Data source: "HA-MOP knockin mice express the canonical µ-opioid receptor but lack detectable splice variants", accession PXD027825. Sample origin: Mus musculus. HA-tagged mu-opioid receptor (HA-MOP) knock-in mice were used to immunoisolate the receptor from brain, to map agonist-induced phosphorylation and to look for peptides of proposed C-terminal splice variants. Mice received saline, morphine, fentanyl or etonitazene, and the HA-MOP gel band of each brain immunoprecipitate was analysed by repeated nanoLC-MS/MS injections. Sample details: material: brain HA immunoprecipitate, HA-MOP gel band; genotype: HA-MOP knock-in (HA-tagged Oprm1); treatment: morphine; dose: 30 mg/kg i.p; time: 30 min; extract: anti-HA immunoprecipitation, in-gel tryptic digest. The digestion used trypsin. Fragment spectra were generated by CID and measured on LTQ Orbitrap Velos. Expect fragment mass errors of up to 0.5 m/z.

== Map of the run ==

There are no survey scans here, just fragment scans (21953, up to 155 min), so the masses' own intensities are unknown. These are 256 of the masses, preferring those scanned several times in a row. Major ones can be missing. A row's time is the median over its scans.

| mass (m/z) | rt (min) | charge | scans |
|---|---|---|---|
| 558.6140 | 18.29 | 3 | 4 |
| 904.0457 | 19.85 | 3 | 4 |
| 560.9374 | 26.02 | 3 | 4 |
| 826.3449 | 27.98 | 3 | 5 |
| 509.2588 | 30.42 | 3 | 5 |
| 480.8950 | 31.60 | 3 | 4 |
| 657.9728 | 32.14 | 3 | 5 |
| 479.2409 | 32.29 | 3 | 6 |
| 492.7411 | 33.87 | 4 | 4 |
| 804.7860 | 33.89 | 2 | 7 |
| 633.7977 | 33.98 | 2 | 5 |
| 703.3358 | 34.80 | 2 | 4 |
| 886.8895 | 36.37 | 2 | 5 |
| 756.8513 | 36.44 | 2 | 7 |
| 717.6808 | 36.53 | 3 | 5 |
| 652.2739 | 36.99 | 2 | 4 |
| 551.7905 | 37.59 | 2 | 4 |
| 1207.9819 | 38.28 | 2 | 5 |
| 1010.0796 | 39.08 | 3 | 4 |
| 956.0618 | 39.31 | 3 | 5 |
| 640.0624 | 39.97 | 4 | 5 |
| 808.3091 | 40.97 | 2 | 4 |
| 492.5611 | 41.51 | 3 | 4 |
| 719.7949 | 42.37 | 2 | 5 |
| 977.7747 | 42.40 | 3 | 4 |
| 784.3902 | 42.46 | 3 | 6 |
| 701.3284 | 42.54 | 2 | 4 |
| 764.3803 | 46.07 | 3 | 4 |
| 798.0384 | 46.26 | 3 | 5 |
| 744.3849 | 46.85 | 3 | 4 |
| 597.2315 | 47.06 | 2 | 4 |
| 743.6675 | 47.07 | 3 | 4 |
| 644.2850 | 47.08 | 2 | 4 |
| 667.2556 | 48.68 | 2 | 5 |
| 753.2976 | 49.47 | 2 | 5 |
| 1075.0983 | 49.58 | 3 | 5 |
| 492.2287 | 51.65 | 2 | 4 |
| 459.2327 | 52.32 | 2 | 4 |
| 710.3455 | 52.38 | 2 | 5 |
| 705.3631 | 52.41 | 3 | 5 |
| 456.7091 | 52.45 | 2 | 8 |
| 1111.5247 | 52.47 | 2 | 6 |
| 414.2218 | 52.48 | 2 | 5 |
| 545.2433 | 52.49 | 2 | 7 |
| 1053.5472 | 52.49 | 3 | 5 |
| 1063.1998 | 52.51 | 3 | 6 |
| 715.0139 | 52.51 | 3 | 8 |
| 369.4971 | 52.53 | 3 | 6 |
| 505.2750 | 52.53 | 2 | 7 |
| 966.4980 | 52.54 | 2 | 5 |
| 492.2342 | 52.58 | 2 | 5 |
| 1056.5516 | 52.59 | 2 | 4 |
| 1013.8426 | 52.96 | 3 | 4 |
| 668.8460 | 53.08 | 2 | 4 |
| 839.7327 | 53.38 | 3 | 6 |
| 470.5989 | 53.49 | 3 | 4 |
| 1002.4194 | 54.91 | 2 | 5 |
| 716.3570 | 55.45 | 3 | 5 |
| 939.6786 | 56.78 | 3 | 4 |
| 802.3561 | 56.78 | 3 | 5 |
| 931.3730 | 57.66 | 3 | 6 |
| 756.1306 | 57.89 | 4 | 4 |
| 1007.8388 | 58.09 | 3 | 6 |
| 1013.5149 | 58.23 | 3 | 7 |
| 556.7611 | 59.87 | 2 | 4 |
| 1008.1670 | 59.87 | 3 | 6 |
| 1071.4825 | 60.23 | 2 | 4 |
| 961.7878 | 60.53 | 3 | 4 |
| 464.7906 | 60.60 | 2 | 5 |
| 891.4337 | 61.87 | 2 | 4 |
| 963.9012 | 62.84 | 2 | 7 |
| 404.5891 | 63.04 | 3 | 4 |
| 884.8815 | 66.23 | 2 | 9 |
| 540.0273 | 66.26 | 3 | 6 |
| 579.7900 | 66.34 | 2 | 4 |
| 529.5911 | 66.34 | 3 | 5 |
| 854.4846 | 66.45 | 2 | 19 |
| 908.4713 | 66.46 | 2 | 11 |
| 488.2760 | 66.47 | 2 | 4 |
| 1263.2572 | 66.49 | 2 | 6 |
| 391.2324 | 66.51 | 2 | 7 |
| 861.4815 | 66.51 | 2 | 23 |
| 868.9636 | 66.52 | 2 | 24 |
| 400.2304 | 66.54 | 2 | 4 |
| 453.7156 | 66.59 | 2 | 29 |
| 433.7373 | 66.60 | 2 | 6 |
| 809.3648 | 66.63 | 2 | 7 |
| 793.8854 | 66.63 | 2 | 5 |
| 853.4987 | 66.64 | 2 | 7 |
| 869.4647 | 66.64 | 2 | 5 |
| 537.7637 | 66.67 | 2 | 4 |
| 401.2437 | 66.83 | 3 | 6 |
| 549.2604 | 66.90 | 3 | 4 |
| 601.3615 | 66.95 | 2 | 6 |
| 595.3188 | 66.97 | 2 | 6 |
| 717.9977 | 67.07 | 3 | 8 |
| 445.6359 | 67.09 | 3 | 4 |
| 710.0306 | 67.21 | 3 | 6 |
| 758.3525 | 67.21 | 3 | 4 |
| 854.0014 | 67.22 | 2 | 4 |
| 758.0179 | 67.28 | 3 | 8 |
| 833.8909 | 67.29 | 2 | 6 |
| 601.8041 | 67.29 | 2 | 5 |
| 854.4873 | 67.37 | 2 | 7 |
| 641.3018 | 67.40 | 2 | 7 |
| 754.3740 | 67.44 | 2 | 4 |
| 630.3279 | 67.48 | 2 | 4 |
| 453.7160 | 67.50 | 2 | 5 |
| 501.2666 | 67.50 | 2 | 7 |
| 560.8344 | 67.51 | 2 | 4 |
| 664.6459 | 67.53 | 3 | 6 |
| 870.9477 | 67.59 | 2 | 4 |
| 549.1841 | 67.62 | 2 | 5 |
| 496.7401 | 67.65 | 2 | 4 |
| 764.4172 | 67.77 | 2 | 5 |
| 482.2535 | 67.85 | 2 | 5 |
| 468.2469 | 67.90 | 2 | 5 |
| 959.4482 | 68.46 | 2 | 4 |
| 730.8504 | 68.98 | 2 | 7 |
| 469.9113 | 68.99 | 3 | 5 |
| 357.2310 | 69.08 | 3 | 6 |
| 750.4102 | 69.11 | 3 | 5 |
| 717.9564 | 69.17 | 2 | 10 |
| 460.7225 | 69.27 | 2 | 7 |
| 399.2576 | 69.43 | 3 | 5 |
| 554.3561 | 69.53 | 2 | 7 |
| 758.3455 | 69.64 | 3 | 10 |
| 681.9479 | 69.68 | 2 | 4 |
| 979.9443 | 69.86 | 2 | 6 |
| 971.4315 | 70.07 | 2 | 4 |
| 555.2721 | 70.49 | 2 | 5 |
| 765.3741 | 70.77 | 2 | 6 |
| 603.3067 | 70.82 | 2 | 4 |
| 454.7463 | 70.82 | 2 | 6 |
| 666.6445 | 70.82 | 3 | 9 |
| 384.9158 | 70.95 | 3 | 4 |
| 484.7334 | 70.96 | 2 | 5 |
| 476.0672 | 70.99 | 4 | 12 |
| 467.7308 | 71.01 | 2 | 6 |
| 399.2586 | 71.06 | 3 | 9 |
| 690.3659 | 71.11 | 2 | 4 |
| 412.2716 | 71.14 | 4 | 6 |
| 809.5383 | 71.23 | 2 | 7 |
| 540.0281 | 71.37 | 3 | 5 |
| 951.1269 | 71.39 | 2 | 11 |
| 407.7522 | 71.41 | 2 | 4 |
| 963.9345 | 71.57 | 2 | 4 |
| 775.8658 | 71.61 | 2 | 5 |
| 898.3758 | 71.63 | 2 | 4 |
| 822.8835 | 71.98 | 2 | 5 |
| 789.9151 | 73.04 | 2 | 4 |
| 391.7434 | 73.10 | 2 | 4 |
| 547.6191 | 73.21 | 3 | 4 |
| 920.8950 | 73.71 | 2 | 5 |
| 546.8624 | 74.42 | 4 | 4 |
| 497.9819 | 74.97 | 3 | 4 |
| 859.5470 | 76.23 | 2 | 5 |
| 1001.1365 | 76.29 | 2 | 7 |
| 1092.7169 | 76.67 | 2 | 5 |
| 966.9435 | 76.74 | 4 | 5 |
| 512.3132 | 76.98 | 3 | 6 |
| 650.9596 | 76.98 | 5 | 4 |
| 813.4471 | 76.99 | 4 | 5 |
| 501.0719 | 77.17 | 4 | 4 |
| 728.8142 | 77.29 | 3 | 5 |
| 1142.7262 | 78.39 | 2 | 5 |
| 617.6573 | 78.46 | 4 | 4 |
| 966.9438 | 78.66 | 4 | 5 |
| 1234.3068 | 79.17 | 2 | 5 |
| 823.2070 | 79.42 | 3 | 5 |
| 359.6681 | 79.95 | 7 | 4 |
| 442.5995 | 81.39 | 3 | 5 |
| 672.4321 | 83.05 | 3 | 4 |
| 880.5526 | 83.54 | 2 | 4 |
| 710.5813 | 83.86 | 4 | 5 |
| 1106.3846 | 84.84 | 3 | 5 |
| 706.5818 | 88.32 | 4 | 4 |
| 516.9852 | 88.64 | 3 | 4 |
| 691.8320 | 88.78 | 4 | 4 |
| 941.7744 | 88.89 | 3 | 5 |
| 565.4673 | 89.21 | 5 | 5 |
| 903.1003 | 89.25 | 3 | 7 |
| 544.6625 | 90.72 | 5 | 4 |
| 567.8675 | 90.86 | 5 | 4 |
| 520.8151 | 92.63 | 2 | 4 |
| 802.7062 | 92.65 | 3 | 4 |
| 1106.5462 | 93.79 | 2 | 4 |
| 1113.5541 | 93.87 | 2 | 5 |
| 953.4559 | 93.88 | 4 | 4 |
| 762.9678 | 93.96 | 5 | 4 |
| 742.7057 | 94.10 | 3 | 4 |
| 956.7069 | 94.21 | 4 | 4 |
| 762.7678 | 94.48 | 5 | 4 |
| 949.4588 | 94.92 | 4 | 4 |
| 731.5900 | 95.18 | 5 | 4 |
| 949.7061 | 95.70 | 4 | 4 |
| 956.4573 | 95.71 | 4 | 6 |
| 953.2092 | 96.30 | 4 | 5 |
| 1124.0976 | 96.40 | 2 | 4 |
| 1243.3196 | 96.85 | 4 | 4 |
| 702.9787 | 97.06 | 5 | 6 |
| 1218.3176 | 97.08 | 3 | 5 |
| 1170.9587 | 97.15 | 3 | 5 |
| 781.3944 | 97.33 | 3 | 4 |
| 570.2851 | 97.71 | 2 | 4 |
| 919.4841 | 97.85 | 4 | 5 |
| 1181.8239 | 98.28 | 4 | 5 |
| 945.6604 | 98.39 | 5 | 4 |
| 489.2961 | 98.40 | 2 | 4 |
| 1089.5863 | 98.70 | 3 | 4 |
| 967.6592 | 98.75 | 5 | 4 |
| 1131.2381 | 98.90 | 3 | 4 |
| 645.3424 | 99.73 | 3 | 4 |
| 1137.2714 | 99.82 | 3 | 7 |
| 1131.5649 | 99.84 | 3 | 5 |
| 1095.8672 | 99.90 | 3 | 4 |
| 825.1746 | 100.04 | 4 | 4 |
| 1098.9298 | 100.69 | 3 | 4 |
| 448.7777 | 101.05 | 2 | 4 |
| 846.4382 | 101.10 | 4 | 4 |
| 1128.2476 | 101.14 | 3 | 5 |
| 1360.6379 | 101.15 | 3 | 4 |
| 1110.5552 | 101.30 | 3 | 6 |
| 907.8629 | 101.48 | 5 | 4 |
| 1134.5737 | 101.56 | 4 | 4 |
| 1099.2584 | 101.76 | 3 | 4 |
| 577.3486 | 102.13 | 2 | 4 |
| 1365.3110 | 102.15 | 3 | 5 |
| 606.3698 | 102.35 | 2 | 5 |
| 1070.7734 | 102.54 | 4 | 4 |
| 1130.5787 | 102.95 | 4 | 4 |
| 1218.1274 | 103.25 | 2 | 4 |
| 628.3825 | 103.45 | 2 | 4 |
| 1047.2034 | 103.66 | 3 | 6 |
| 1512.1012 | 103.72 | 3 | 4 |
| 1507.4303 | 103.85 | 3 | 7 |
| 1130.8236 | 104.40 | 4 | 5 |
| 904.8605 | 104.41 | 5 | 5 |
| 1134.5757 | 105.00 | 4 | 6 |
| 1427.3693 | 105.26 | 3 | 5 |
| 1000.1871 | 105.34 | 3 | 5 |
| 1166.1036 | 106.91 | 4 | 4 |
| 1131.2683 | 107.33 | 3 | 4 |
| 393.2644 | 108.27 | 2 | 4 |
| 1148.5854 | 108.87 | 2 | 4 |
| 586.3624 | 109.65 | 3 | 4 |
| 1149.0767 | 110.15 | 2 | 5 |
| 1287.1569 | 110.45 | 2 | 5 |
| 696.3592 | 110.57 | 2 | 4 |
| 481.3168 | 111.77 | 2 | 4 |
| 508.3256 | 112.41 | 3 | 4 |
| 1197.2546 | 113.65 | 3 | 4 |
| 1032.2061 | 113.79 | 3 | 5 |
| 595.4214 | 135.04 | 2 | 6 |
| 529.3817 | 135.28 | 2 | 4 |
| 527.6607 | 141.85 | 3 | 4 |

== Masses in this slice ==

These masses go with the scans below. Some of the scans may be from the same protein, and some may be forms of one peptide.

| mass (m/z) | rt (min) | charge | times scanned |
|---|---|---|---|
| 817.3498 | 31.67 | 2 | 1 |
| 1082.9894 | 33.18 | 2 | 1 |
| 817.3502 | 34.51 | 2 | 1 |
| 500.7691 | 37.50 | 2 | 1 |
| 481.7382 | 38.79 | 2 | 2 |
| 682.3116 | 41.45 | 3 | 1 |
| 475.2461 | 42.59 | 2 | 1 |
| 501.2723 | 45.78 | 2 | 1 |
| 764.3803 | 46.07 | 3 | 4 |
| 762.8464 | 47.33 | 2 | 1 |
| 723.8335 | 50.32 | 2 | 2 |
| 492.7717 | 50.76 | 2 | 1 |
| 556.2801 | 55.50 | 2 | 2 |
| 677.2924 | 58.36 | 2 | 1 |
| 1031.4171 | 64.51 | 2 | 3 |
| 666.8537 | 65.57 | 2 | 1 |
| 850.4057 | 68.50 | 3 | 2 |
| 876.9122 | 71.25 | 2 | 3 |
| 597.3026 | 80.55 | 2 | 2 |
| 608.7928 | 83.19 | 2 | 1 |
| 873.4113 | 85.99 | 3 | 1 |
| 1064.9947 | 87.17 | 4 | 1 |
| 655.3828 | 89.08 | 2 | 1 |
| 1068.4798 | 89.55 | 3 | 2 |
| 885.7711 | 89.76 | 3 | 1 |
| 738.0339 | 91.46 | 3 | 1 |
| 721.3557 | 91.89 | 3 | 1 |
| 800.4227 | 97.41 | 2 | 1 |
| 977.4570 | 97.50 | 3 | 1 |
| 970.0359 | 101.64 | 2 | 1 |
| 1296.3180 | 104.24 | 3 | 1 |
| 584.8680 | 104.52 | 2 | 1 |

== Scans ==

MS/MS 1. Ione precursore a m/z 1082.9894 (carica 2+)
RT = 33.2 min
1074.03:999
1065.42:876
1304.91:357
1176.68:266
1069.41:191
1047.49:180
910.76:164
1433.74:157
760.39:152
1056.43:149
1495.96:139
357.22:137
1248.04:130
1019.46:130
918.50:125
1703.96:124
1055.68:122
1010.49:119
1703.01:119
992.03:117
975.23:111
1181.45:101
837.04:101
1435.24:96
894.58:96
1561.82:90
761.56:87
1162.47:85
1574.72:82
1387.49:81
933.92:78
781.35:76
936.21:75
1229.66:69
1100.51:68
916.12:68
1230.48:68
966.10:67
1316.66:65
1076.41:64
Ranked matches:
#1 ESEEEEKKEESAGEEQVAK | highly likely
Protein: Neurofilament light polypeptide (Nefl, P08551)
Peak assignments:
760.39: y7
761.56: y7+i
781.35: y14^2
837.04: y15-H2O^2
910.76: y16^2
916.12: b16-H2O^2
918.50: y9
975.23: y17^2
1047.49: y10
1074.03: p-H2O^2
1100.51: b9-H2O
1176.68: y11
1229.66: b10-H2O
1304.91: y12
1316.66: b11-H2O
1561.82: y14
1574.72: b14-NH3

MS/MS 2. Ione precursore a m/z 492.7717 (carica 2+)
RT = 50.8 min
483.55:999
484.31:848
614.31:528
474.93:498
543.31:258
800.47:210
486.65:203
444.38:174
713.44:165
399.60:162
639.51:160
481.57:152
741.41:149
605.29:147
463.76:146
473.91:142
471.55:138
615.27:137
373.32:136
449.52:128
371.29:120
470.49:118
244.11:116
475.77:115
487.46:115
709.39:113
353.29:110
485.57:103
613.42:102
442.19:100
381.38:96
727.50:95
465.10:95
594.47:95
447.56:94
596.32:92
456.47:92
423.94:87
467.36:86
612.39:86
Ranked matches:
#1 SPSVAVAQ(+0.98)PK | almost certain
Protein: Electrogenic aspartate/glutamate antiporter SLC25A12, mitochondrial (Slc25a12, Q8BH59)
Peak assignments:
244.11: y2 or a3
353.29: b4-H2O
371.29: b4
373.32: y3
442.19: b5
444.38: y4
449.52: y9^2
483.55: p-H2O^2
543.31: y5
612.39: b7
614.31: y6
615.27: y6+i
713.44: y7
741.41: b8
800.47: y8

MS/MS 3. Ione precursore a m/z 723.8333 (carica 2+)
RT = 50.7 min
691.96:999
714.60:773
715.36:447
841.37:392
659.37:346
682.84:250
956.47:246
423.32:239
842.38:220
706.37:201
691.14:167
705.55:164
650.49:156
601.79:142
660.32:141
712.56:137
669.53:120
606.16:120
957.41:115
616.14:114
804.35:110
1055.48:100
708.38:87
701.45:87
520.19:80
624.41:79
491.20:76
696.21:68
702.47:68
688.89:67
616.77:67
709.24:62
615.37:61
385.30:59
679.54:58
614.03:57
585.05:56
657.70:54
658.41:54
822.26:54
Ranked matches:
#1 M(+15.99)PM(+15.99)VDPEAQAPTK | almost certain
Protein: Muscarinic acetylcholine receptor M1 (Chrm1, P12657)
Peak assignments:
491.20: b4
601.79: y11^2
606.16: b5
615.37: y6
650.49: y12^2
714.60: p-H2O^2
841.37: y8
842.38: y8+i
956.47: y9
957.41: y9+i
1055.48: y10

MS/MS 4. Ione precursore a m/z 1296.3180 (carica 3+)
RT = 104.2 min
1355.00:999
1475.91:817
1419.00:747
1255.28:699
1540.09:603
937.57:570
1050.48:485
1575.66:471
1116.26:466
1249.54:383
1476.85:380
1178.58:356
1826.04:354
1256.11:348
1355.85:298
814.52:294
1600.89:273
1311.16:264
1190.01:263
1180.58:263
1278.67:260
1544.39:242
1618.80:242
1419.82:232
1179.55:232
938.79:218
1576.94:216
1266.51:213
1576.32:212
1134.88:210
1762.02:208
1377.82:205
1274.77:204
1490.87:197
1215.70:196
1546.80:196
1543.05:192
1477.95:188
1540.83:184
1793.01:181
Ranked matches:
#1 VHEEEIAELQAQIQYAQISVEM(+15.99)DVSSKPDLSAALK via the M+1 peak | about even
#2 VHEEEIAELQAQIQYAQ(+0.98)ISVEM(+15.99)DVSSKPDLSAALK | less likely
The 1 Da shift has two readings: isotope or deamidation.
Protein: Neurofilament light polypeptide (Nefl, P08551), if the peptide is right
Peak assignments (best match):
814.52: y8
937.57: b8
1050.48: b9
1134.88: y21^2
1178.58: b10
1179.55: b10+i
1215.70: y12
1249.54: b11
1255.28: y23^2
1278.67: b22^2
1355.00: y25^2
1377.82: b12
1419.00: y26^2
1490.87: b13
1540.09: y28^2
1575.66: y29^2
1576.32: b28-H2O^2
1600.89: b14-H2O
1618.80: b14
1793.01: y17

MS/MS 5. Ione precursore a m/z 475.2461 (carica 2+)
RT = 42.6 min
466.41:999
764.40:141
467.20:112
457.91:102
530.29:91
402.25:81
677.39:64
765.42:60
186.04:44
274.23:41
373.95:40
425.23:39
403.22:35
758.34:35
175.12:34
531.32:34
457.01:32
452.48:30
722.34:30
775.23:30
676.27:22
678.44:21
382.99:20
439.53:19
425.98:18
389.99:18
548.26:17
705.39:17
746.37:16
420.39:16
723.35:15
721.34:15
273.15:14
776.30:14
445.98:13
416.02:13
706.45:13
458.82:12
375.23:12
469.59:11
Ranked matches:
#1 ANSFQQVR | almost certain
Protein: High affinity immunoglobulin gamma Fc receptor I (Fcgr1, P26151)
Peak assignments:
175.12: y1
186.04: b2
274.23: y2
402.25: y3
466.41: p-H2O^2
530.29: y4
548.26: b5
676.27: b6
677.39: y5
678.44: y5+i
758.34: b7-NH3
764.40: y6
765.42: y6+i
775.23: b7
776.30: b7+i

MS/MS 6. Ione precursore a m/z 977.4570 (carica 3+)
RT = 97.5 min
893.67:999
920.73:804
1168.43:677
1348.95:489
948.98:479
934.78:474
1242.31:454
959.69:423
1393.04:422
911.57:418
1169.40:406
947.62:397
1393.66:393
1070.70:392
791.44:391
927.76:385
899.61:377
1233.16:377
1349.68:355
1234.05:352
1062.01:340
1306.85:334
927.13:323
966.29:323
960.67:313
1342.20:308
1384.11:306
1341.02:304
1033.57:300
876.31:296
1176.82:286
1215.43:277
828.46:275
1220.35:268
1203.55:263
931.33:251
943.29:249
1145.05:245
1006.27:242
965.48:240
Ranked matches: none found

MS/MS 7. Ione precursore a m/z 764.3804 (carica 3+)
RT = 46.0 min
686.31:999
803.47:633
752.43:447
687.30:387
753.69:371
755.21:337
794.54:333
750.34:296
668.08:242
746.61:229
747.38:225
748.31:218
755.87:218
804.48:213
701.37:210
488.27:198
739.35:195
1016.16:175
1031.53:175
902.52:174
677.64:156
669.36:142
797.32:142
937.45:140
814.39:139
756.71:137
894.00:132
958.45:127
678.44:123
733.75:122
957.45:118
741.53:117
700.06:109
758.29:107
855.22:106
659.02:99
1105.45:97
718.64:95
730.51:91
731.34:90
Ranked matches:
#1 TKPQQPAGEPATQE(+14.02)QPTPESR | about even
Protein: Rabphilin-3A (Rph3a, P47708), if the peptide is right
Peak assignments:
488.27: y4
659.02: b13-H2O^2
668.08: b13^2
686.31: y6
687.30: y6+i
739.35: b14^2
794.54: b15-H2O^2
797.32: y7-NH3 or y15-H2O^2
803.47: b15^2
814.39: y7
855.22: y16^2
902.52: b17^2
937.45: b9
957.45: y8
1031.53: y19^2
1105.45: b11

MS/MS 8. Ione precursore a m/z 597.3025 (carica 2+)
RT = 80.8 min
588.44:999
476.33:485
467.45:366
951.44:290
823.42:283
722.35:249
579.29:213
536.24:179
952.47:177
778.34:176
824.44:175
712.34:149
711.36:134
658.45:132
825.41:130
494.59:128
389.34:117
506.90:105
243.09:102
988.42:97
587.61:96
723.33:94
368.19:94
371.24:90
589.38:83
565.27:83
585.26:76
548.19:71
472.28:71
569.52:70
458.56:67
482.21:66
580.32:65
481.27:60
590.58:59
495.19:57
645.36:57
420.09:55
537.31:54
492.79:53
Ranked matches:
#1 LEQTWM(+15.99)TLR | almost certain
Protein: SH2 domain-containing protein 3C (Sh2d3c, Q9QZS8)
Peak assignments:
243.09: b2
371.24: b3
389.34: y3
467.45: y7-H2O^2
472.28: b4
476.33: y7^2
536.24: y4
537.31: y4+i
588.44: p-H2O^2
658.45: b5
722.35: y5
723.33: y5+i
823.42: y6
824.44: y6+i
951.44: y7
952.47: y7+i

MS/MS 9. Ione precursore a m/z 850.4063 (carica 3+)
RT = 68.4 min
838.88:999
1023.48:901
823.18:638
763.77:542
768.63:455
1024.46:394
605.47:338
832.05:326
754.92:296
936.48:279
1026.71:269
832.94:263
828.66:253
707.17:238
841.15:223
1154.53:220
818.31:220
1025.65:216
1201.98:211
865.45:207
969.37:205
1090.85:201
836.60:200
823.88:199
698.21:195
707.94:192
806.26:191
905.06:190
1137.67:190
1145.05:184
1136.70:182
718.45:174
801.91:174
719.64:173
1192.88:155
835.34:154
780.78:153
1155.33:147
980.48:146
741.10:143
Ranked matches:
#1 QLQELEDKQN(+0.98)ADISAM(+15.99)QDTINK | about even
#2 QLQELEDKQ(+0.98)NADISAM(+15.99)QDTINK | less likely
The fragments leave the site open.
Protein: Neurofilament light polypeptide (Nefl, P08551)
Peak assignments (best match):
718.45: y6
754.92: b13-H2O^2
763.77: b13^2
865.45: y7
905.06: y16^2
936.48: y8
969.37: y17^2
980.48: b17^2
1023.48: y9
1024.46: y9+i
1090.85: y19^2
1136.70: y10
1145.05: b20^2
1154.53: y20^2

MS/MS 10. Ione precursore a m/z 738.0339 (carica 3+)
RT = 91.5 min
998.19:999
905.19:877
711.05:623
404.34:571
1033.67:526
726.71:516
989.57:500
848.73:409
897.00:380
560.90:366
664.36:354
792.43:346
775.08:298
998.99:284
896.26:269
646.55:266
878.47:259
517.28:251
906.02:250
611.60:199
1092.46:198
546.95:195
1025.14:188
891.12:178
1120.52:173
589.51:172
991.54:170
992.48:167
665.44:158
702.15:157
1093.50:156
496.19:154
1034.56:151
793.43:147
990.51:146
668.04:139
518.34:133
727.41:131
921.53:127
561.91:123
Ranked matches:
#1 LGEHN(+0.98)INVLEGNEQFIDAAK | more likely than not
#2 LGEHNIN(+0.98)VLEGNEQFIDAAK | less likely
The fragments leave the site open.
Protein: trypsin (Prss1, Q9Z1R9)
Peak assignments (best match):
404.34: y4
496.19: b9^2
517.28: y5
546.95: y10^2
560.90: b10^2
589.51: b11^2
611.60: y11^2
646.55: b12^2
664.36: y6
665.44: y6+i
668.04: y12^2
711.05: b13^2
775.08: b14^2
792.43: y7
793.43: y7+i
848.73: b15^2
878.47: b8
905.19: b16^2
921.53: y8
991.54: b9
998.19: b18^2
1033.67: b19^2
1092.46: y10
1093.50: y10+i
1120.52: b10

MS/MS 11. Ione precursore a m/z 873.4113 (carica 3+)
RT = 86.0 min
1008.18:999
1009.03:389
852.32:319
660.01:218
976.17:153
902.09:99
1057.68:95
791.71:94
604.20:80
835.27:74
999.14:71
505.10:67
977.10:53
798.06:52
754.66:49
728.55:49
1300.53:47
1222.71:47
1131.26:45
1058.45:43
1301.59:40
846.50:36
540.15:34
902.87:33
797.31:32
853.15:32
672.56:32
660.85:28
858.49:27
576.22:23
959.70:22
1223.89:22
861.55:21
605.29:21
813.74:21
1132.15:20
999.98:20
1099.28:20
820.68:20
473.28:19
Ranked matches:
#1 DLEM(+15.99)VPDSM(+15.99)LHPSTERPTFIDR | highly likely
Protein: Zinc finger protein Eos (Ikzf4, Q8C208)
Peak assignments:
505.10: b4
604.20: b5
605.29: b5+i
660.01: y11^2
728.55: y12^2
791.71: y20-H2O^3 or y20-NH3^3
902.09: y15^2
959.70: y16^2
1008.18: y17^2
1057.68: y18^2
1131.26: y19^2
1222.71: b21^2
1300.53: b11
1301.59: b11+i

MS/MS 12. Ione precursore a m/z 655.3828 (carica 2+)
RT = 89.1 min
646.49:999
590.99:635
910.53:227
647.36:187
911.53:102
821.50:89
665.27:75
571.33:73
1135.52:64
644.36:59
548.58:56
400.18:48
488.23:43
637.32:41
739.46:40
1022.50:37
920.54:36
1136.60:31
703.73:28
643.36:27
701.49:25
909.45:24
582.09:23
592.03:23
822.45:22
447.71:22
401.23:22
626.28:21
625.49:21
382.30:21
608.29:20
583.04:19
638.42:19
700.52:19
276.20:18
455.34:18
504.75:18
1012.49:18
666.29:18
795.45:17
Ranked matches:
#1 ENRPLEVALLR | almost certain
Protein: SH2 domain-containing protein 3C (Sh2d3c, Q9QZS8)
Peak assignments:
400.18: b3
401.23: y3
571.33: y5
590.99: y10^2
646.49: p-H2O^2
739.46: b6
795.45: y7-H2O
821.50: b7-NH3
822.45: b7-NH3+i
909.45: b8
910.53: y8
911.53: y8+i
1022.50: b9
1135.52: b10
1136.60: b10+i

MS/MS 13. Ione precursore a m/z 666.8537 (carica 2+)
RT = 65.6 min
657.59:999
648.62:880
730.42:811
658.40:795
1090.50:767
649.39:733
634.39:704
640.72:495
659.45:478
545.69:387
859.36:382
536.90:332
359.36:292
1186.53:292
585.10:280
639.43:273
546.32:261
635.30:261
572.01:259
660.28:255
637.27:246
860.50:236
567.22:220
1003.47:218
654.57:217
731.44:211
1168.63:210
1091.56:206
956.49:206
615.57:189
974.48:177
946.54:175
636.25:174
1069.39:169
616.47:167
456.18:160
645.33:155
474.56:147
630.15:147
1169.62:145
Ranked matches:
#1 EISGSEASNVIVK | almost certain
Protein: Complement C4-A (C4a, A0AAQ4VMX2)
Peak assignments:
359.36: y3
456.18: b5-H2O
545.69: y11^2
585.10: b6-H2O
657.59: p-H2O^2
730.42: y7
731.44: y7+i
859.36: y8
860.50: y8+i
946.54: y9
956.49: b10-H2O
974.48: b10
1003.47: y10
1069.39: b11-H2O
1090.50: y11
1091.56: y11+i
1168.63: b12-H2O
1169.62: b12-H2O+i
1186.53: b12

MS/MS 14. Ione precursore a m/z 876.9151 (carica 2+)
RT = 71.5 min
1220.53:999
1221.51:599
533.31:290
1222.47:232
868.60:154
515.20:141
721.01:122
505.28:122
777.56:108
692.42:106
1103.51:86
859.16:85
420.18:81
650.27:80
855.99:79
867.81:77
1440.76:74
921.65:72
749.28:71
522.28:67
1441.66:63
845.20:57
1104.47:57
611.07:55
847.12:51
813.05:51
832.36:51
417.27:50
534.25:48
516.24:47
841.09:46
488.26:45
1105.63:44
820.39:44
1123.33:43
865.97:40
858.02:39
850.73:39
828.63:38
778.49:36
Ranked matches:
#1 GAALGYPSDTAVQEM(+15.99)AR | almost certain
Protein: Embryonal Fyn-associated substrate (Efs, Q64355)
Peak assignments:
505.28: a6
515.20: b6-H2O
522.28: y4
533.31: b6
534.25: b6+i
650.27: y5
692.42: y12^2
721.01: y13^2
749.28: y6
777.56: y14^2
813.05: y15^2
820.39: y7
832.36: b9
1103.51: b12
1104.47: b12+i
1220.53: y11
1221.51: y11+i
1440.76: y13
1441.66: y13+i

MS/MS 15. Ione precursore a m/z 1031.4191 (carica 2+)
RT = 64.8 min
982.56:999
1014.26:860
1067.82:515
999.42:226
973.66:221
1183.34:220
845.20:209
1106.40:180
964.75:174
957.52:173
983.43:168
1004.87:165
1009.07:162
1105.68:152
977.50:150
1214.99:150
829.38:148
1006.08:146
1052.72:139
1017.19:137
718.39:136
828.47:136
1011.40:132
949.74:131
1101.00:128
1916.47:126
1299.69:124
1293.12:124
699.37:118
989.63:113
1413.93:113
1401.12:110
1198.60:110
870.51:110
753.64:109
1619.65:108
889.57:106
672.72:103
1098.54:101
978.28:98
Ranked matches:
#1 FQS(+79.97)EEQQQTEDELQDK | more likely than not
Protein: Beta-casein (CSN2, P02666, Bos taurus), a common contaminant, if the peptide is right
Peak assignments:
829.38: b6
845.20: y14-H3PO4^2
957.52: b7
977.50: y8
982.56: p-H3PO4^2
1105.68: y9
1619.65: y13

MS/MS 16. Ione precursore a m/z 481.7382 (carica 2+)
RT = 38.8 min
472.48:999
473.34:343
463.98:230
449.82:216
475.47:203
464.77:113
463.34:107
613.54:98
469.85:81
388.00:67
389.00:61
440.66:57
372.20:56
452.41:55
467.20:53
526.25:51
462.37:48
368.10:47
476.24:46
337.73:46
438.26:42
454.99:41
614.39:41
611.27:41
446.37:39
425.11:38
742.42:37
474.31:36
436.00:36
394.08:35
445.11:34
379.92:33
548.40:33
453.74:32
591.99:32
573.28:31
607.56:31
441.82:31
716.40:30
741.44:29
Ranked matches:
#1 ANWKNSDK | almost certain
Protein: Serum amyloid A-1 protein (Saa1, P05366) (or a close relative)
Peak assignments:
372.20: b3
463.34: y4
472.48: p-H2O^2
573.28: y5-H2O

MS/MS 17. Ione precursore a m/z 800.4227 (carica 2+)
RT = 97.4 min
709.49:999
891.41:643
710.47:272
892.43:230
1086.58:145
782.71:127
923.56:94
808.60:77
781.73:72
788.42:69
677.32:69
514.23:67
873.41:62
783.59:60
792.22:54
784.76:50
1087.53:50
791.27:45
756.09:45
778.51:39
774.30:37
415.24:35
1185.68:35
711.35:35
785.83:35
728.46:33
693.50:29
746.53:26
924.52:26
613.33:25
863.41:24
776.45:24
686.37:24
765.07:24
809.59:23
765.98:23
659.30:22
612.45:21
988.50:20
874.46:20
Ranked matches:
#1 DVAEVYDVPPNILR | almost certain
Protein: Embryonal Fyn-associated substrate (Efs, Q64355)
Peak assignments:
415.24: b4
514.23: b5
612.45: y5
659.30: b6-H2O
677.32: b6
693.50: y12^2
709.49: y6
710.47: y6+i
774.30: b7-H2O
808.60: y7
809.59: y7+i
863.41: a8
873.41: b8-H2O
874.46: b8-H2O+i
891.41: b8
892.43: b8+i
923.56: y8
924.52: y8+i
988.50: b9
1086.58: y9
1087.53: y9+i
1185.68: y10

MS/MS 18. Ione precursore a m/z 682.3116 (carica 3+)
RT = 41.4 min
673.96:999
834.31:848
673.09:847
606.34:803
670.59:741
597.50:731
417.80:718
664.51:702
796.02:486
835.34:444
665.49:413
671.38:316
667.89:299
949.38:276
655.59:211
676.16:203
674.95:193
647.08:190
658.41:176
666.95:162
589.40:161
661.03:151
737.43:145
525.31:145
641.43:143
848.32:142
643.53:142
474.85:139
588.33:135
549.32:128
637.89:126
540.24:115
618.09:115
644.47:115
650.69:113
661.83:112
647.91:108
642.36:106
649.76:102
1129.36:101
Ranked matches:
#1 TVGSHQADAETNPGPYEGSK | highly likely
Protein: Isoform 11 of Mu-type opioid receptor (Oprm1, P42866-11) (or a close relative)
Peak assignments:
417.80: y8^2
474.85: y9^2
525.31: y10^2
540.24: b11-H2O^2
549.32: b11^2
606.34: b12^2
737.43: y7
834.31: y8
835.34: y8+i

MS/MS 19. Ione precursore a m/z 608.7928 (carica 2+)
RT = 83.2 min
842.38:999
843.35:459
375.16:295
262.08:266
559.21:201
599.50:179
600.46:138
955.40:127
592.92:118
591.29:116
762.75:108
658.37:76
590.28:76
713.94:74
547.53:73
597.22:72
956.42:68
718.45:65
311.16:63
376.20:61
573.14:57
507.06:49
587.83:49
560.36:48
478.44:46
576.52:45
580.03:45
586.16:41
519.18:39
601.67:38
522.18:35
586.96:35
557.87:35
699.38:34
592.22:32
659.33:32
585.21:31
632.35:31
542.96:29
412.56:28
Ranked matches:
#1 NM(+15.99)IPWPASER | highly likely
Protein: Semaphorin-4A (Sema4a, Q62178)
Peak assignments:
262.08: b2
375.16: b3
376.20: b3+i
559.21: y5
560.36: y5+i
599.50: p-H2O^2
658.37: b5
659.33: b5+i
842.38: y7
843.35: y7+i
955.40: y8
956.42: y8+i

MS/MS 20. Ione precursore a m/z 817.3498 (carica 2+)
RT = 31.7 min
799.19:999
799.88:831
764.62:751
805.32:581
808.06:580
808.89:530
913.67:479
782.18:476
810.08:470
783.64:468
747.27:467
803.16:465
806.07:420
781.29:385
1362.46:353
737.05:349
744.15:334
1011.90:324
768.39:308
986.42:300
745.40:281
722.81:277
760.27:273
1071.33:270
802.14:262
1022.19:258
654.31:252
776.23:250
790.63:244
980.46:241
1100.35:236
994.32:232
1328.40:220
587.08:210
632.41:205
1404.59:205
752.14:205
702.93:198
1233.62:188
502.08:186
Ranked matches:
#1 GATE(+14.02)EEQQDSGSEPR | less likely
#2 GATEE(+14.02)EQQDSGSEPR | less likely
#3 GATEEE(+14.02)QQDSGSEPR | less likely
The fragments leave the site open.
Protein: Probable ATP-dependent RNA helicase DDX41 (Ddx41, Q91VN6), if the peptide is right
Peak assignments (best match):
502.08: b5
632.41: y6
702.93: y12^2
747.27: y7
808.06: p-H2O^2
1071.33: b10-H2O
1233.62: b12
1362.46: b13
1404.59: y12

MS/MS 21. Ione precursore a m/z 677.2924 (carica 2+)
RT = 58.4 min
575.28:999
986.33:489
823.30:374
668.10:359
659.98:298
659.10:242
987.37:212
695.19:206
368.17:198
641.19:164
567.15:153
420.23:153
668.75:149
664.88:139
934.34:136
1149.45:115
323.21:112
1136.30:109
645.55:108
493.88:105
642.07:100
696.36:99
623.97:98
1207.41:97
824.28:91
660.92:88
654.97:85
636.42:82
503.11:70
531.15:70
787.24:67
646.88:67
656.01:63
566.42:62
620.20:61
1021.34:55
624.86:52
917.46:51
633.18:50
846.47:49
Ranked matches:
#1 GFYYQQM(+15.99)SDAK | almost certain
Protein: Solute carrier family 7 member 14 (Slc7a14, Q8BXR1)
Peak assignments:
368.17: b3
420.23: y4
493.88: y8^2
503.11: a4
531.15: b4
566.42: y9-H2O^2
567.15: y5
575.28: y9^2
641.19: b5-H2O
659.10: b5
668.10: p-H2O^2
695.19: y6
696.36: y6+i
787.24: b6
823.30: y7
824.28: y7+i
934.34: b7
986.33: y8
987.37: y8+i
1021.34: b8
1136.30: b9
1149.45: y9
1207.41: b10

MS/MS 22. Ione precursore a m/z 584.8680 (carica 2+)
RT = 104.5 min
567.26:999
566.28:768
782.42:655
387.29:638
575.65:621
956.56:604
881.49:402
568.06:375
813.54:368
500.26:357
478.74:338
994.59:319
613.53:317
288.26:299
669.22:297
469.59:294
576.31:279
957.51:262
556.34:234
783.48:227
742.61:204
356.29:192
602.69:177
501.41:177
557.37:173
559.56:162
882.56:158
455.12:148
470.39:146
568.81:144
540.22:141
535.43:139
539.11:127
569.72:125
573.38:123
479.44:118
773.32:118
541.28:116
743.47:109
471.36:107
Ranked matches:
#1 VLE(+14.02)AELLVLR | highly likely
Protein: Neurofilament light polypeptide (Nefl, P08551)
Peak assignments:
288.26: y2
356.29: b3
387.29: y3
478.74: y8^2
500.26: y4
535.43: y9^2
556.34: b5
575.65: p-H2O^2
613.53: y5
669.22: b6
742.61: y6
743.47: y6+i
782.42: b7
783.48: b7+i
813.54: y7
881.49: b8
882.56: b8+i
956.56: y8
957.51: y8+i
994.59: b9

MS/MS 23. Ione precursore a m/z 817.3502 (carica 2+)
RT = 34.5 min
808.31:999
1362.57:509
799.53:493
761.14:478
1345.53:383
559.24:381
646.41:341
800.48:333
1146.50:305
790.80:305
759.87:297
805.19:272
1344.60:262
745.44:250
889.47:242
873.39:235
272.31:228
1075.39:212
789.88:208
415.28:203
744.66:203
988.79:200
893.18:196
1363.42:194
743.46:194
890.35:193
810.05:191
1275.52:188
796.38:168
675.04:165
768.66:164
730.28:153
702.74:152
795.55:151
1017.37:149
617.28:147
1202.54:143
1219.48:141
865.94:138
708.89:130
Ranked matches:
#1 GATEEEQQDSGSE(+14.02)PR | highly likely
Protein: Probable ATP-dependent RNA helicase DDX41 (Ddx41, Q91VN6)
Peak assignments:
272.31: y2
415.28: y3
559.24: y5
617.28: b6
646.41: y6
702.74: y12^2
743.46: y7-H2O
745.44: b7
761.14: y7
808.31: p-H2O^2
873.39: b8
889.47: y8
1017.37: y9
1075.39: b10
1146.50: y10
1202.54: b12-NH3
1219.48: b12
1275.52: y11
1344.60: b13-H2O
1345.53: b13-NH3
1362.57: b13
1363.42: b13+i

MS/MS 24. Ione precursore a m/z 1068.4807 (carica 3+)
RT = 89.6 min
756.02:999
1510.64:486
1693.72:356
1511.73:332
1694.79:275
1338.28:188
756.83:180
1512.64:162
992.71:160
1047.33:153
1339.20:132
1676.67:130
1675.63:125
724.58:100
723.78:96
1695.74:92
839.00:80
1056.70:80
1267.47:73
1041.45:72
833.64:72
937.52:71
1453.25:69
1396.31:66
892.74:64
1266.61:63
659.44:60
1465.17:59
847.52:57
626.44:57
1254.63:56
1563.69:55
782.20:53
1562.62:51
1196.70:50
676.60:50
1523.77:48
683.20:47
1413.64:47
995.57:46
Ranked matches:
#1 EVANDPAGPHNEYEGIPM(+15.99)AEEYDYVHLK | highly likely
Protein: Embryonal Fyn-associated substrate (Efs, Q64355)
Peak assignments:
626.44: b6
659.44: y5
756.02: y12^2
847.52: b16^2
937.52: y7
992.71: y26^3
1266.61: y10
1338.28: y23^2
1413.64: y11
1510.64: y12
1511.73: y12+i
1523.77: b14
1562.62: b15-H2O
1563.69: b15-NH3
1675.63: b16-H2O
1676.67: b16-H2O+i
1693.72: b16
1694.79: b16+i

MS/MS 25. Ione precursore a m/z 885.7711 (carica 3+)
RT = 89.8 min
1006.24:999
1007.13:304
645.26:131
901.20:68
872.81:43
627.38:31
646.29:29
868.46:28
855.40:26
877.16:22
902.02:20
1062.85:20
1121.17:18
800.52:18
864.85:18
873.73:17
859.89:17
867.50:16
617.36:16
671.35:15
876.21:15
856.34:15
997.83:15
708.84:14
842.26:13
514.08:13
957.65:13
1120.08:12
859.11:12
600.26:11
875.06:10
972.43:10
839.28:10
Ranked matches:
#1 GDEDDIPLGPQSNVSLLDQHQHLK | highly likely
Protein: Probable ATP-dependent RNA helicase DDX41 (Ddx41, Q91VN6)
Peak assignments:
627.38: b6-H2O
645.26: b6
646.29: b6+i
855.40: b8
856.34: b8+i
872.81: y15^2
901.20: y16^2
1006.24: y18^2
1062.85: y19^2

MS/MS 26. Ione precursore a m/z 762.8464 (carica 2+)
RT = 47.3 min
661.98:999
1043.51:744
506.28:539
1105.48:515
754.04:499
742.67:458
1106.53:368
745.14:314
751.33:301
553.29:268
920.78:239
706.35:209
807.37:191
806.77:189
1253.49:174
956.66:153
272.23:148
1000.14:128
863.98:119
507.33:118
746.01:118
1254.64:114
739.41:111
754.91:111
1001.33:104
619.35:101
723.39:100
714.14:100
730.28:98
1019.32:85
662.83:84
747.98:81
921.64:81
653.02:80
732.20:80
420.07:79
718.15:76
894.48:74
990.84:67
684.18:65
Ranked matches:
#1 SDGC(+57.02)PNSTSLPHPR | almost certain
Protein: SH2 domain-containing protein 3C (Sh2d3c, Q9QZS8)
Peak assignments:
272.23: y2
420.07: b4
506.28: y4
507.33: y4+i
553.29: y10^2
619.35: y5
653.02: y12-H2O^2
661.98: y12^2
706.35: y6
718.15: b7
754.04: p-H2O^2
807.37: y7
894.48: y8
1019.32: b10
1105.48: y10
1106.53: y10+i
1253.49: b12
1254.64: b12+i

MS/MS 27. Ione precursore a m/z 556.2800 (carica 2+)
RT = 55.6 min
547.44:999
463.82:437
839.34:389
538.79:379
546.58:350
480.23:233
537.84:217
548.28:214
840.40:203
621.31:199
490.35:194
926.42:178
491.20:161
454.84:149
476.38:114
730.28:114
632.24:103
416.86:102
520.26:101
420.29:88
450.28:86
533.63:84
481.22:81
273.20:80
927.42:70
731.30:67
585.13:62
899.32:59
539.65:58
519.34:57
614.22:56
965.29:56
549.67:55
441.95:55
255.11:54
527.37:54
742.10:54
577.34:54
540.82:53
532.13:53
Ranked matches:
#1 GQSPFDPVHK | almost certain
Protein: Semaphorin-4A (Sema4a, Q62178)
Peak assignments:
255.11: b3-H2O
273.20: b3
420.29: y7^2
454.84: y8-H2O^2
463.82: y8^2
480.23: y4
481.22: y4+i
547.44: p-H2O^2
577.34: y5-H2O
614.22: b6-H2O
632.24: b6
839.34: y7
840.40: y7+i
926.42: y8
927.42: y8+i
965.29: b9

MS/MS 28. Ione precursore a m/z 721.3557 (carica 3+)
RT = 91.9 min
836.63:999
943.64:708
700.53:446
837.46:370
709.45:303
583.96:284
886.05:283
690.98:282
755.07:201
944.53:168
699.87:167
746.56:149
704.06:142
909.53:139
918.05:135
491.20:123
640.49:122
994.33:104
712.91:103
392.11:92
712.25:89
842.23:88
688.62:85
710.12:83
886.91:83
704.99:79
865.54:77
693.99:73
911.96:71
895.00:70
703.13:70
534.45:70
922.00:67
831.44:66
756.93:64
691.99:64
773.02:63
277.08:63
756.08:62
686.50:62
Ranked matches:
#1 M(+15.99)EDVYQTLVVHGQVLDSGR | almost certain
Protein: Breast cancer anti-estrogen resistance protein 1 (Bcar1, Q61140)
Peak assignments:
277.08: b2
392.11: b3
491.20: b4
534.45: y10^2
583.96: y11^2
640.49: y12^2
690.98: y13^2
755.07: y14^2
831.44: y8
836.63: y15^2
886.05: y16^2
943.64: y17^2
994.33: b18^2

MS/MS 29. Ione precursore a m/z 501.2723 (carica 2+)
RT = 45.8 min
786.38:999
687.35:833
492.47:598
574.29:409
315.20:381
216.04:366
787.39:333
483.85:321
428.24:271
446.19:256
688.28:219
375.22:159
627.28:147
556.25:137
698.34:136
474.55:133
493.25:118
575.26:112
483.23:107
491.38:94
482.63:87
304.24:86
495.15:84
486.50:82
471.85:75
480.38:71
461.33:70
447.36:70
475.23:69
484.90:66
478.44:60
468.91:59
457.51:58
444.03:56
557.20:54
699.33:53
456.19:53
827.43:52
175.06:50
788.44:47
Ranked matches:
#1 GAGELGAALSR | almost certain
Protein: Ubiquitin carboxyl-terminal hydrolase 21 (Usp21, Q9QZL6)
Peak assignments:
175.06: y1
315.20: b4
375.22: y3
428.24: b5
446.19: y4
447.36: y4+i
492.47: p-H2O^2
556.25: b7
574.29: y6
575.26: y6+i
627.28: b8
687.35: y7
688.28: y7+i
827.43: b10

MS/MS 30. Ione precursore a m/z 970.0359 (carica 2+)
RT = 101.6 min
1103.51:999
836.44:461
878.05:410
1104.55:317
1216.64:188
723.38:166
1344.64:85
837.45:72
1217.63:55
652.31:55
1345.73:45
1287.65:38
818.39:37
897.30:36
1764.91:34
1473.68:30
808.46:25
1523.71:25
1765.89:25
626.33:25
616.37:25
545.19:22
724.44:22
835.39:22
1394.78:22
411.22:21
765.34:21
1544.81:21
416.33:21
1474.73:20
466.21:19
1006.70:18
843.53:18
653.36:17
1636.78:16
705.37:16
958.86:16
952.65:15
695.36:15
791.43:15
Ranked matches:
#1 IAPLAEGALPYNLAELQR | almost certain
Protein: Electrogenic aspartate/glutamate antiporter SLC25A12, mitochondrial (Slc25a12, Q8BH59)
Peak assignments:
416.33: y3
466.21: b5
545.19: y4
616.37: y5
652.31: b7
653.36: b7+i
695.36: a8
705.37: b8-H2O
723.38: b8
724.44: b8+i
808.46: a9
818.39: b9-H2O
836.44: b9
837.45: b9+i
878.05: y16^2
1103.51: y9
1104.55: y9+i
1216.64: y10
1217.63: y10+i
1287.65: y11
1344.64: y12
1345.73: y12+i
1394.78: b14
1473.68: y13
1474.73: y13+i
1523.71: b15
1544.81: y14
1636.78: b16
1764.91: b17
1765.89: b17+i

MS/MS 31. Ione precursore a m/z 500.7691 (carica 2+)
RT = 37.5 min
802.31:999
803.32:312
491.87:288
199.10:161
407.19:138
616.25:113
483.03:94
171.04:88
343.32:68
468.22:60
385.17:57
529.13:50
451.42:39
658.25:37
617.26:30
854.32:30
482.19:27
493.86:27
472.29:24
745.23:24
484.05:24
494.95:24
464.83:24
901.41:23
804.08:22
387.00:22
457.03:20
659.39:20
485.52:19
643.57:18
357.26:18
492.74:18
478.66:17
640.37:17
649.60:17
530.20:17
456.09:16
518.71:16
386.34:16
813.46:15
Ranked matches:
#1 VVGESGEPVK | almost certain
Protein: Zinc finger protein Eos (Ikzf4, Q8C208)
Peak assignments:
171.04: a2
199.10: b2
343.32: y3
385.17: b4
386.34: b4+i
451.42: y9^2
491.87: p-H2O^2
616.25: y6
617.26: y6+i
658.25: b7
659.39: b7+i
745.23: y7
802.31: y8
803.32: y8+i
854.32: b9
901.41: y9

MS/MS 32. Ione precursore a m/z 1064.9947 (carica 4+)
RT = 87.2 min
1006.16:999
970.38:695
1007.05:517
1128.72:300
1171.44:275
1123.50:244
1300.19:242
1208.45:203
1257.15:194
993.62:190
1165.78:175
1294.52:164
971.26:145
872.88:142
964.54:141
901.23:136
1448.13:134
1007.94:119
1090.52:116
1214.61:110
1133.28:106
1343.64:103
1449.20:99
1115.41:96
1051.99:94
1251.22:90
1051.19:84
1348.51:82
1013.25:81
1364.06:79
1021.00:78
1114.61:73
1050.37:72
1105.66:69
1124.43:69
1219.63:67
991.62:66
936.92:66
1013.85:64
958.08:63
Ranked matches:
#1 GATEEEQQDSGSEPRGDEDDIPLGPQSNVSLLDQHQHLK via the M+1 peak | about even
Protein: Probable ATP-dependent RNA helicase DDX41 (Ddx41, Q91VN6), if the peptide is right
Peak assignments:
901.23: y16^2
970.38: y26^3 or b9-H2O
1006.16: y18^2
1090.52: y30^3
1115.41: b11-NH3
1123.50: b21^2
1128.72: y31^3
1257.15: b24^2 or y34^3
1348.51: b13

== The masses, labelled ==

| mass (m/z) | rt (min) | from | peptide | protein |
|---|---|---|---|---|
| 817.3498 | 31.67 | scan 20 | GATE(+14.02)EEQQDSGSEPR (only a guess) | Ddx41, if the peptide is right |
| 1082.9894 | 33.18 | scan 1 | ESEEEEKKEESAGEEQVAK | Nefl |
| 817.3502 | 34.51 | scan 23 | GATEEEQQDSGSE(+14.02)PR | Ddx41 |
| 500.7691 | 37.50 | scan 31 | VVGESGEPVK | Ikzf4 |
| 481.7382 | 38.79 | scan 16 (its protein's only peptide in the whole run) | ANWKNSDK | Saa1 (or a close relative) (rests on one peptide) |
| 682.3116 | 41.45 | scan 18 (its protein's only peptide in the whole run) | TVGSHQADAETNPGPYEGSK | Oprm1 (or a close relative) (rests on one peptide) |
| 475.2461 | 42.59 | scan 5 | ANSFQQVR | Fcgr1 |
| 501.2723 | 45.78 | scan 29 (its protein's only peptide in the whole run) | GAGELGAALSR | Usp21 (rests on one peptide) |
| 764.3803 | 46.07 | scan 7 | TKPQQPAGEPATQE(+14.02)QPTPESR (only a guess) | Rph3a, if the peptide is right |
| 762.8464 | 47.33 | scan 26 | SDGC(+57.02)PNSTSLPHPR | Sh2d3c |
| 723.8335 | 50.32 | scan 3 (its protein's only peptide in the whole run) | M(+15.99)PM(+15.99)VDPEAQAPTK | Chrm1 (rests on one peptide) |
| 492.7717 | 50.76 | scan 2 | SPSVAVAQ(+0.98)PK | Slc25a12 |
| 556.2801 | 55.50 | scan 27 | GQSPFDPVHK | Sema4a |
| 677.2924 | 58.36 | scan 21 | GFYYQQM(+15.99)SDAK | Slc7a14 |
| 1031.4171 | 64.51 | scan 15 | FQS(+79.97)EEQQQTEDELQDK (uncertain) | CSN2 of Bos taurus, a contaminant, if the peptide is right |
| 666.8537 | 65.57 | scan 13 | EISGSEASNVIVK | C4a |
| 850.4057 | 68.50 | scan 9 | QLQELEDKQN(+0.98)ADISAM(+15.99)QDTINK (site uncertain) | Nefl |
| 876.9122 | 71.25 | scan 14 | GAALGYPSDTAVQEM(+15.99)AR | Efs |
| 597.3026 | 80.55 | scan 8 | LEQTWM(+15.99)TLR | Sh2d3c |
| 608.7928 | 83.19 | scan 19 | NM(+15.99)IPWPASER | Sema4a |
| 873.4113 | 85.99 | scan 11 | DLEM(+15.99)VPDSM(+15.99)LHPSTERPTFIDR | Ikzf4 |
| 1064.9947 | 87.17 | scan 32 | GATEEEQQDSGSEPRGDEDDIPLGPQSNVSLLDQHQHLK via the M+1 peak (uncertain) | Ddx41, if the peptide is right |
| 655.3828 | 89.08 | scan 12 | ENRPLEVALLR | Sh2d3c |
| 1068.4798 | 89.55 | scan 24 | EVANDPAGPHNEYEGIPM(+15.99)AEEYDYVHLK | Efs |
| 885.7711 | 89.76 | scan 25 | GDEDDIPLGPQSNVSLLDQHQHLK | Ddx41 |
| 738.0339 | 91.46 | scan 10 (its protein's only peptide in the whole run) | LGEHN(+0.98)INVLEGNEQFIDAAK (site uncertain) | Prss1 (rests on one peptide) |
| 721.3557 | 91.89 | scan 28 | M(+15.99)EDVYQTLVVHGQVLDSGR | Bcar1 |
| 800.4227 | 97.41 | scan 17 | DVAEVYDVPPNILR | Efs |
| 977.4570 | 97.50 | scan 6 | no label | - |
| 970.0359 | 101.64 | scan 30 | IAPLAEGALPYNLAELQR | Slc25a12 |
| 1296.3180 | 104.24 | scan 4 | VHEEEIAELQAQIQYAQISVEM(+15.99)DVSSKPDLSAALK via the M+1 peak (uncertain) | Nefl, if the peptide is right |
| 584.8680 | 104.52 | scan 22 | VLE(+14.02)AELLVLR | Nefl |

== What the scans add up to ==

- Scans 1, 9 and 22: 3 peptides of Neurofilament light polypeptide (Nefl, P08551). These scans cover residues 117-126, 333-354 and 522-540 of its 543 residues. Scan 4 may belong here too.
- Scans 2 and 30: 2 peptides of Electrogenic aspartate/glutamate antiporter SLC25A12, mitochondrial (Slc25a12, Q8BH59). These scans cover residues 292-309 and 662-671 of its 677 residues.
- Scans 8, 12 and 26: 3 peptides of SH2 domain-containing protein 3C (Sh2d3c, Q9QZS8). These scans cover residues 369-382, 560-570 and 694-702 of its 854 residues.
- Scans 11 and 31: 2 peptides of Zinc finger protein Eos (Ikzf4, Q8C208). These scans cover residues 294-315 and 520-529 of its 586 residues.
- Scans 14, 17 and 24: 3 peptides of Embryonal Fyn-associated substrate (Efs, Q64355). These scans cover residues 143-156, 359-386 and 523-539 of its 560 residues.
- Scans 19 and 27: 2 peptides of Semaphorin-4A (Sema4a, Q62178). These scans cover residues 99-108 and 174-183 of its 760 residues.
- Scans 23 and 25: 2 peptides of Probable ATP-dependent RNA helicase DDX41 (Ddx41, Q91VN6). These scans cover residues 57-95 of its 622 residues. Scans 20 and 32 may belong here too.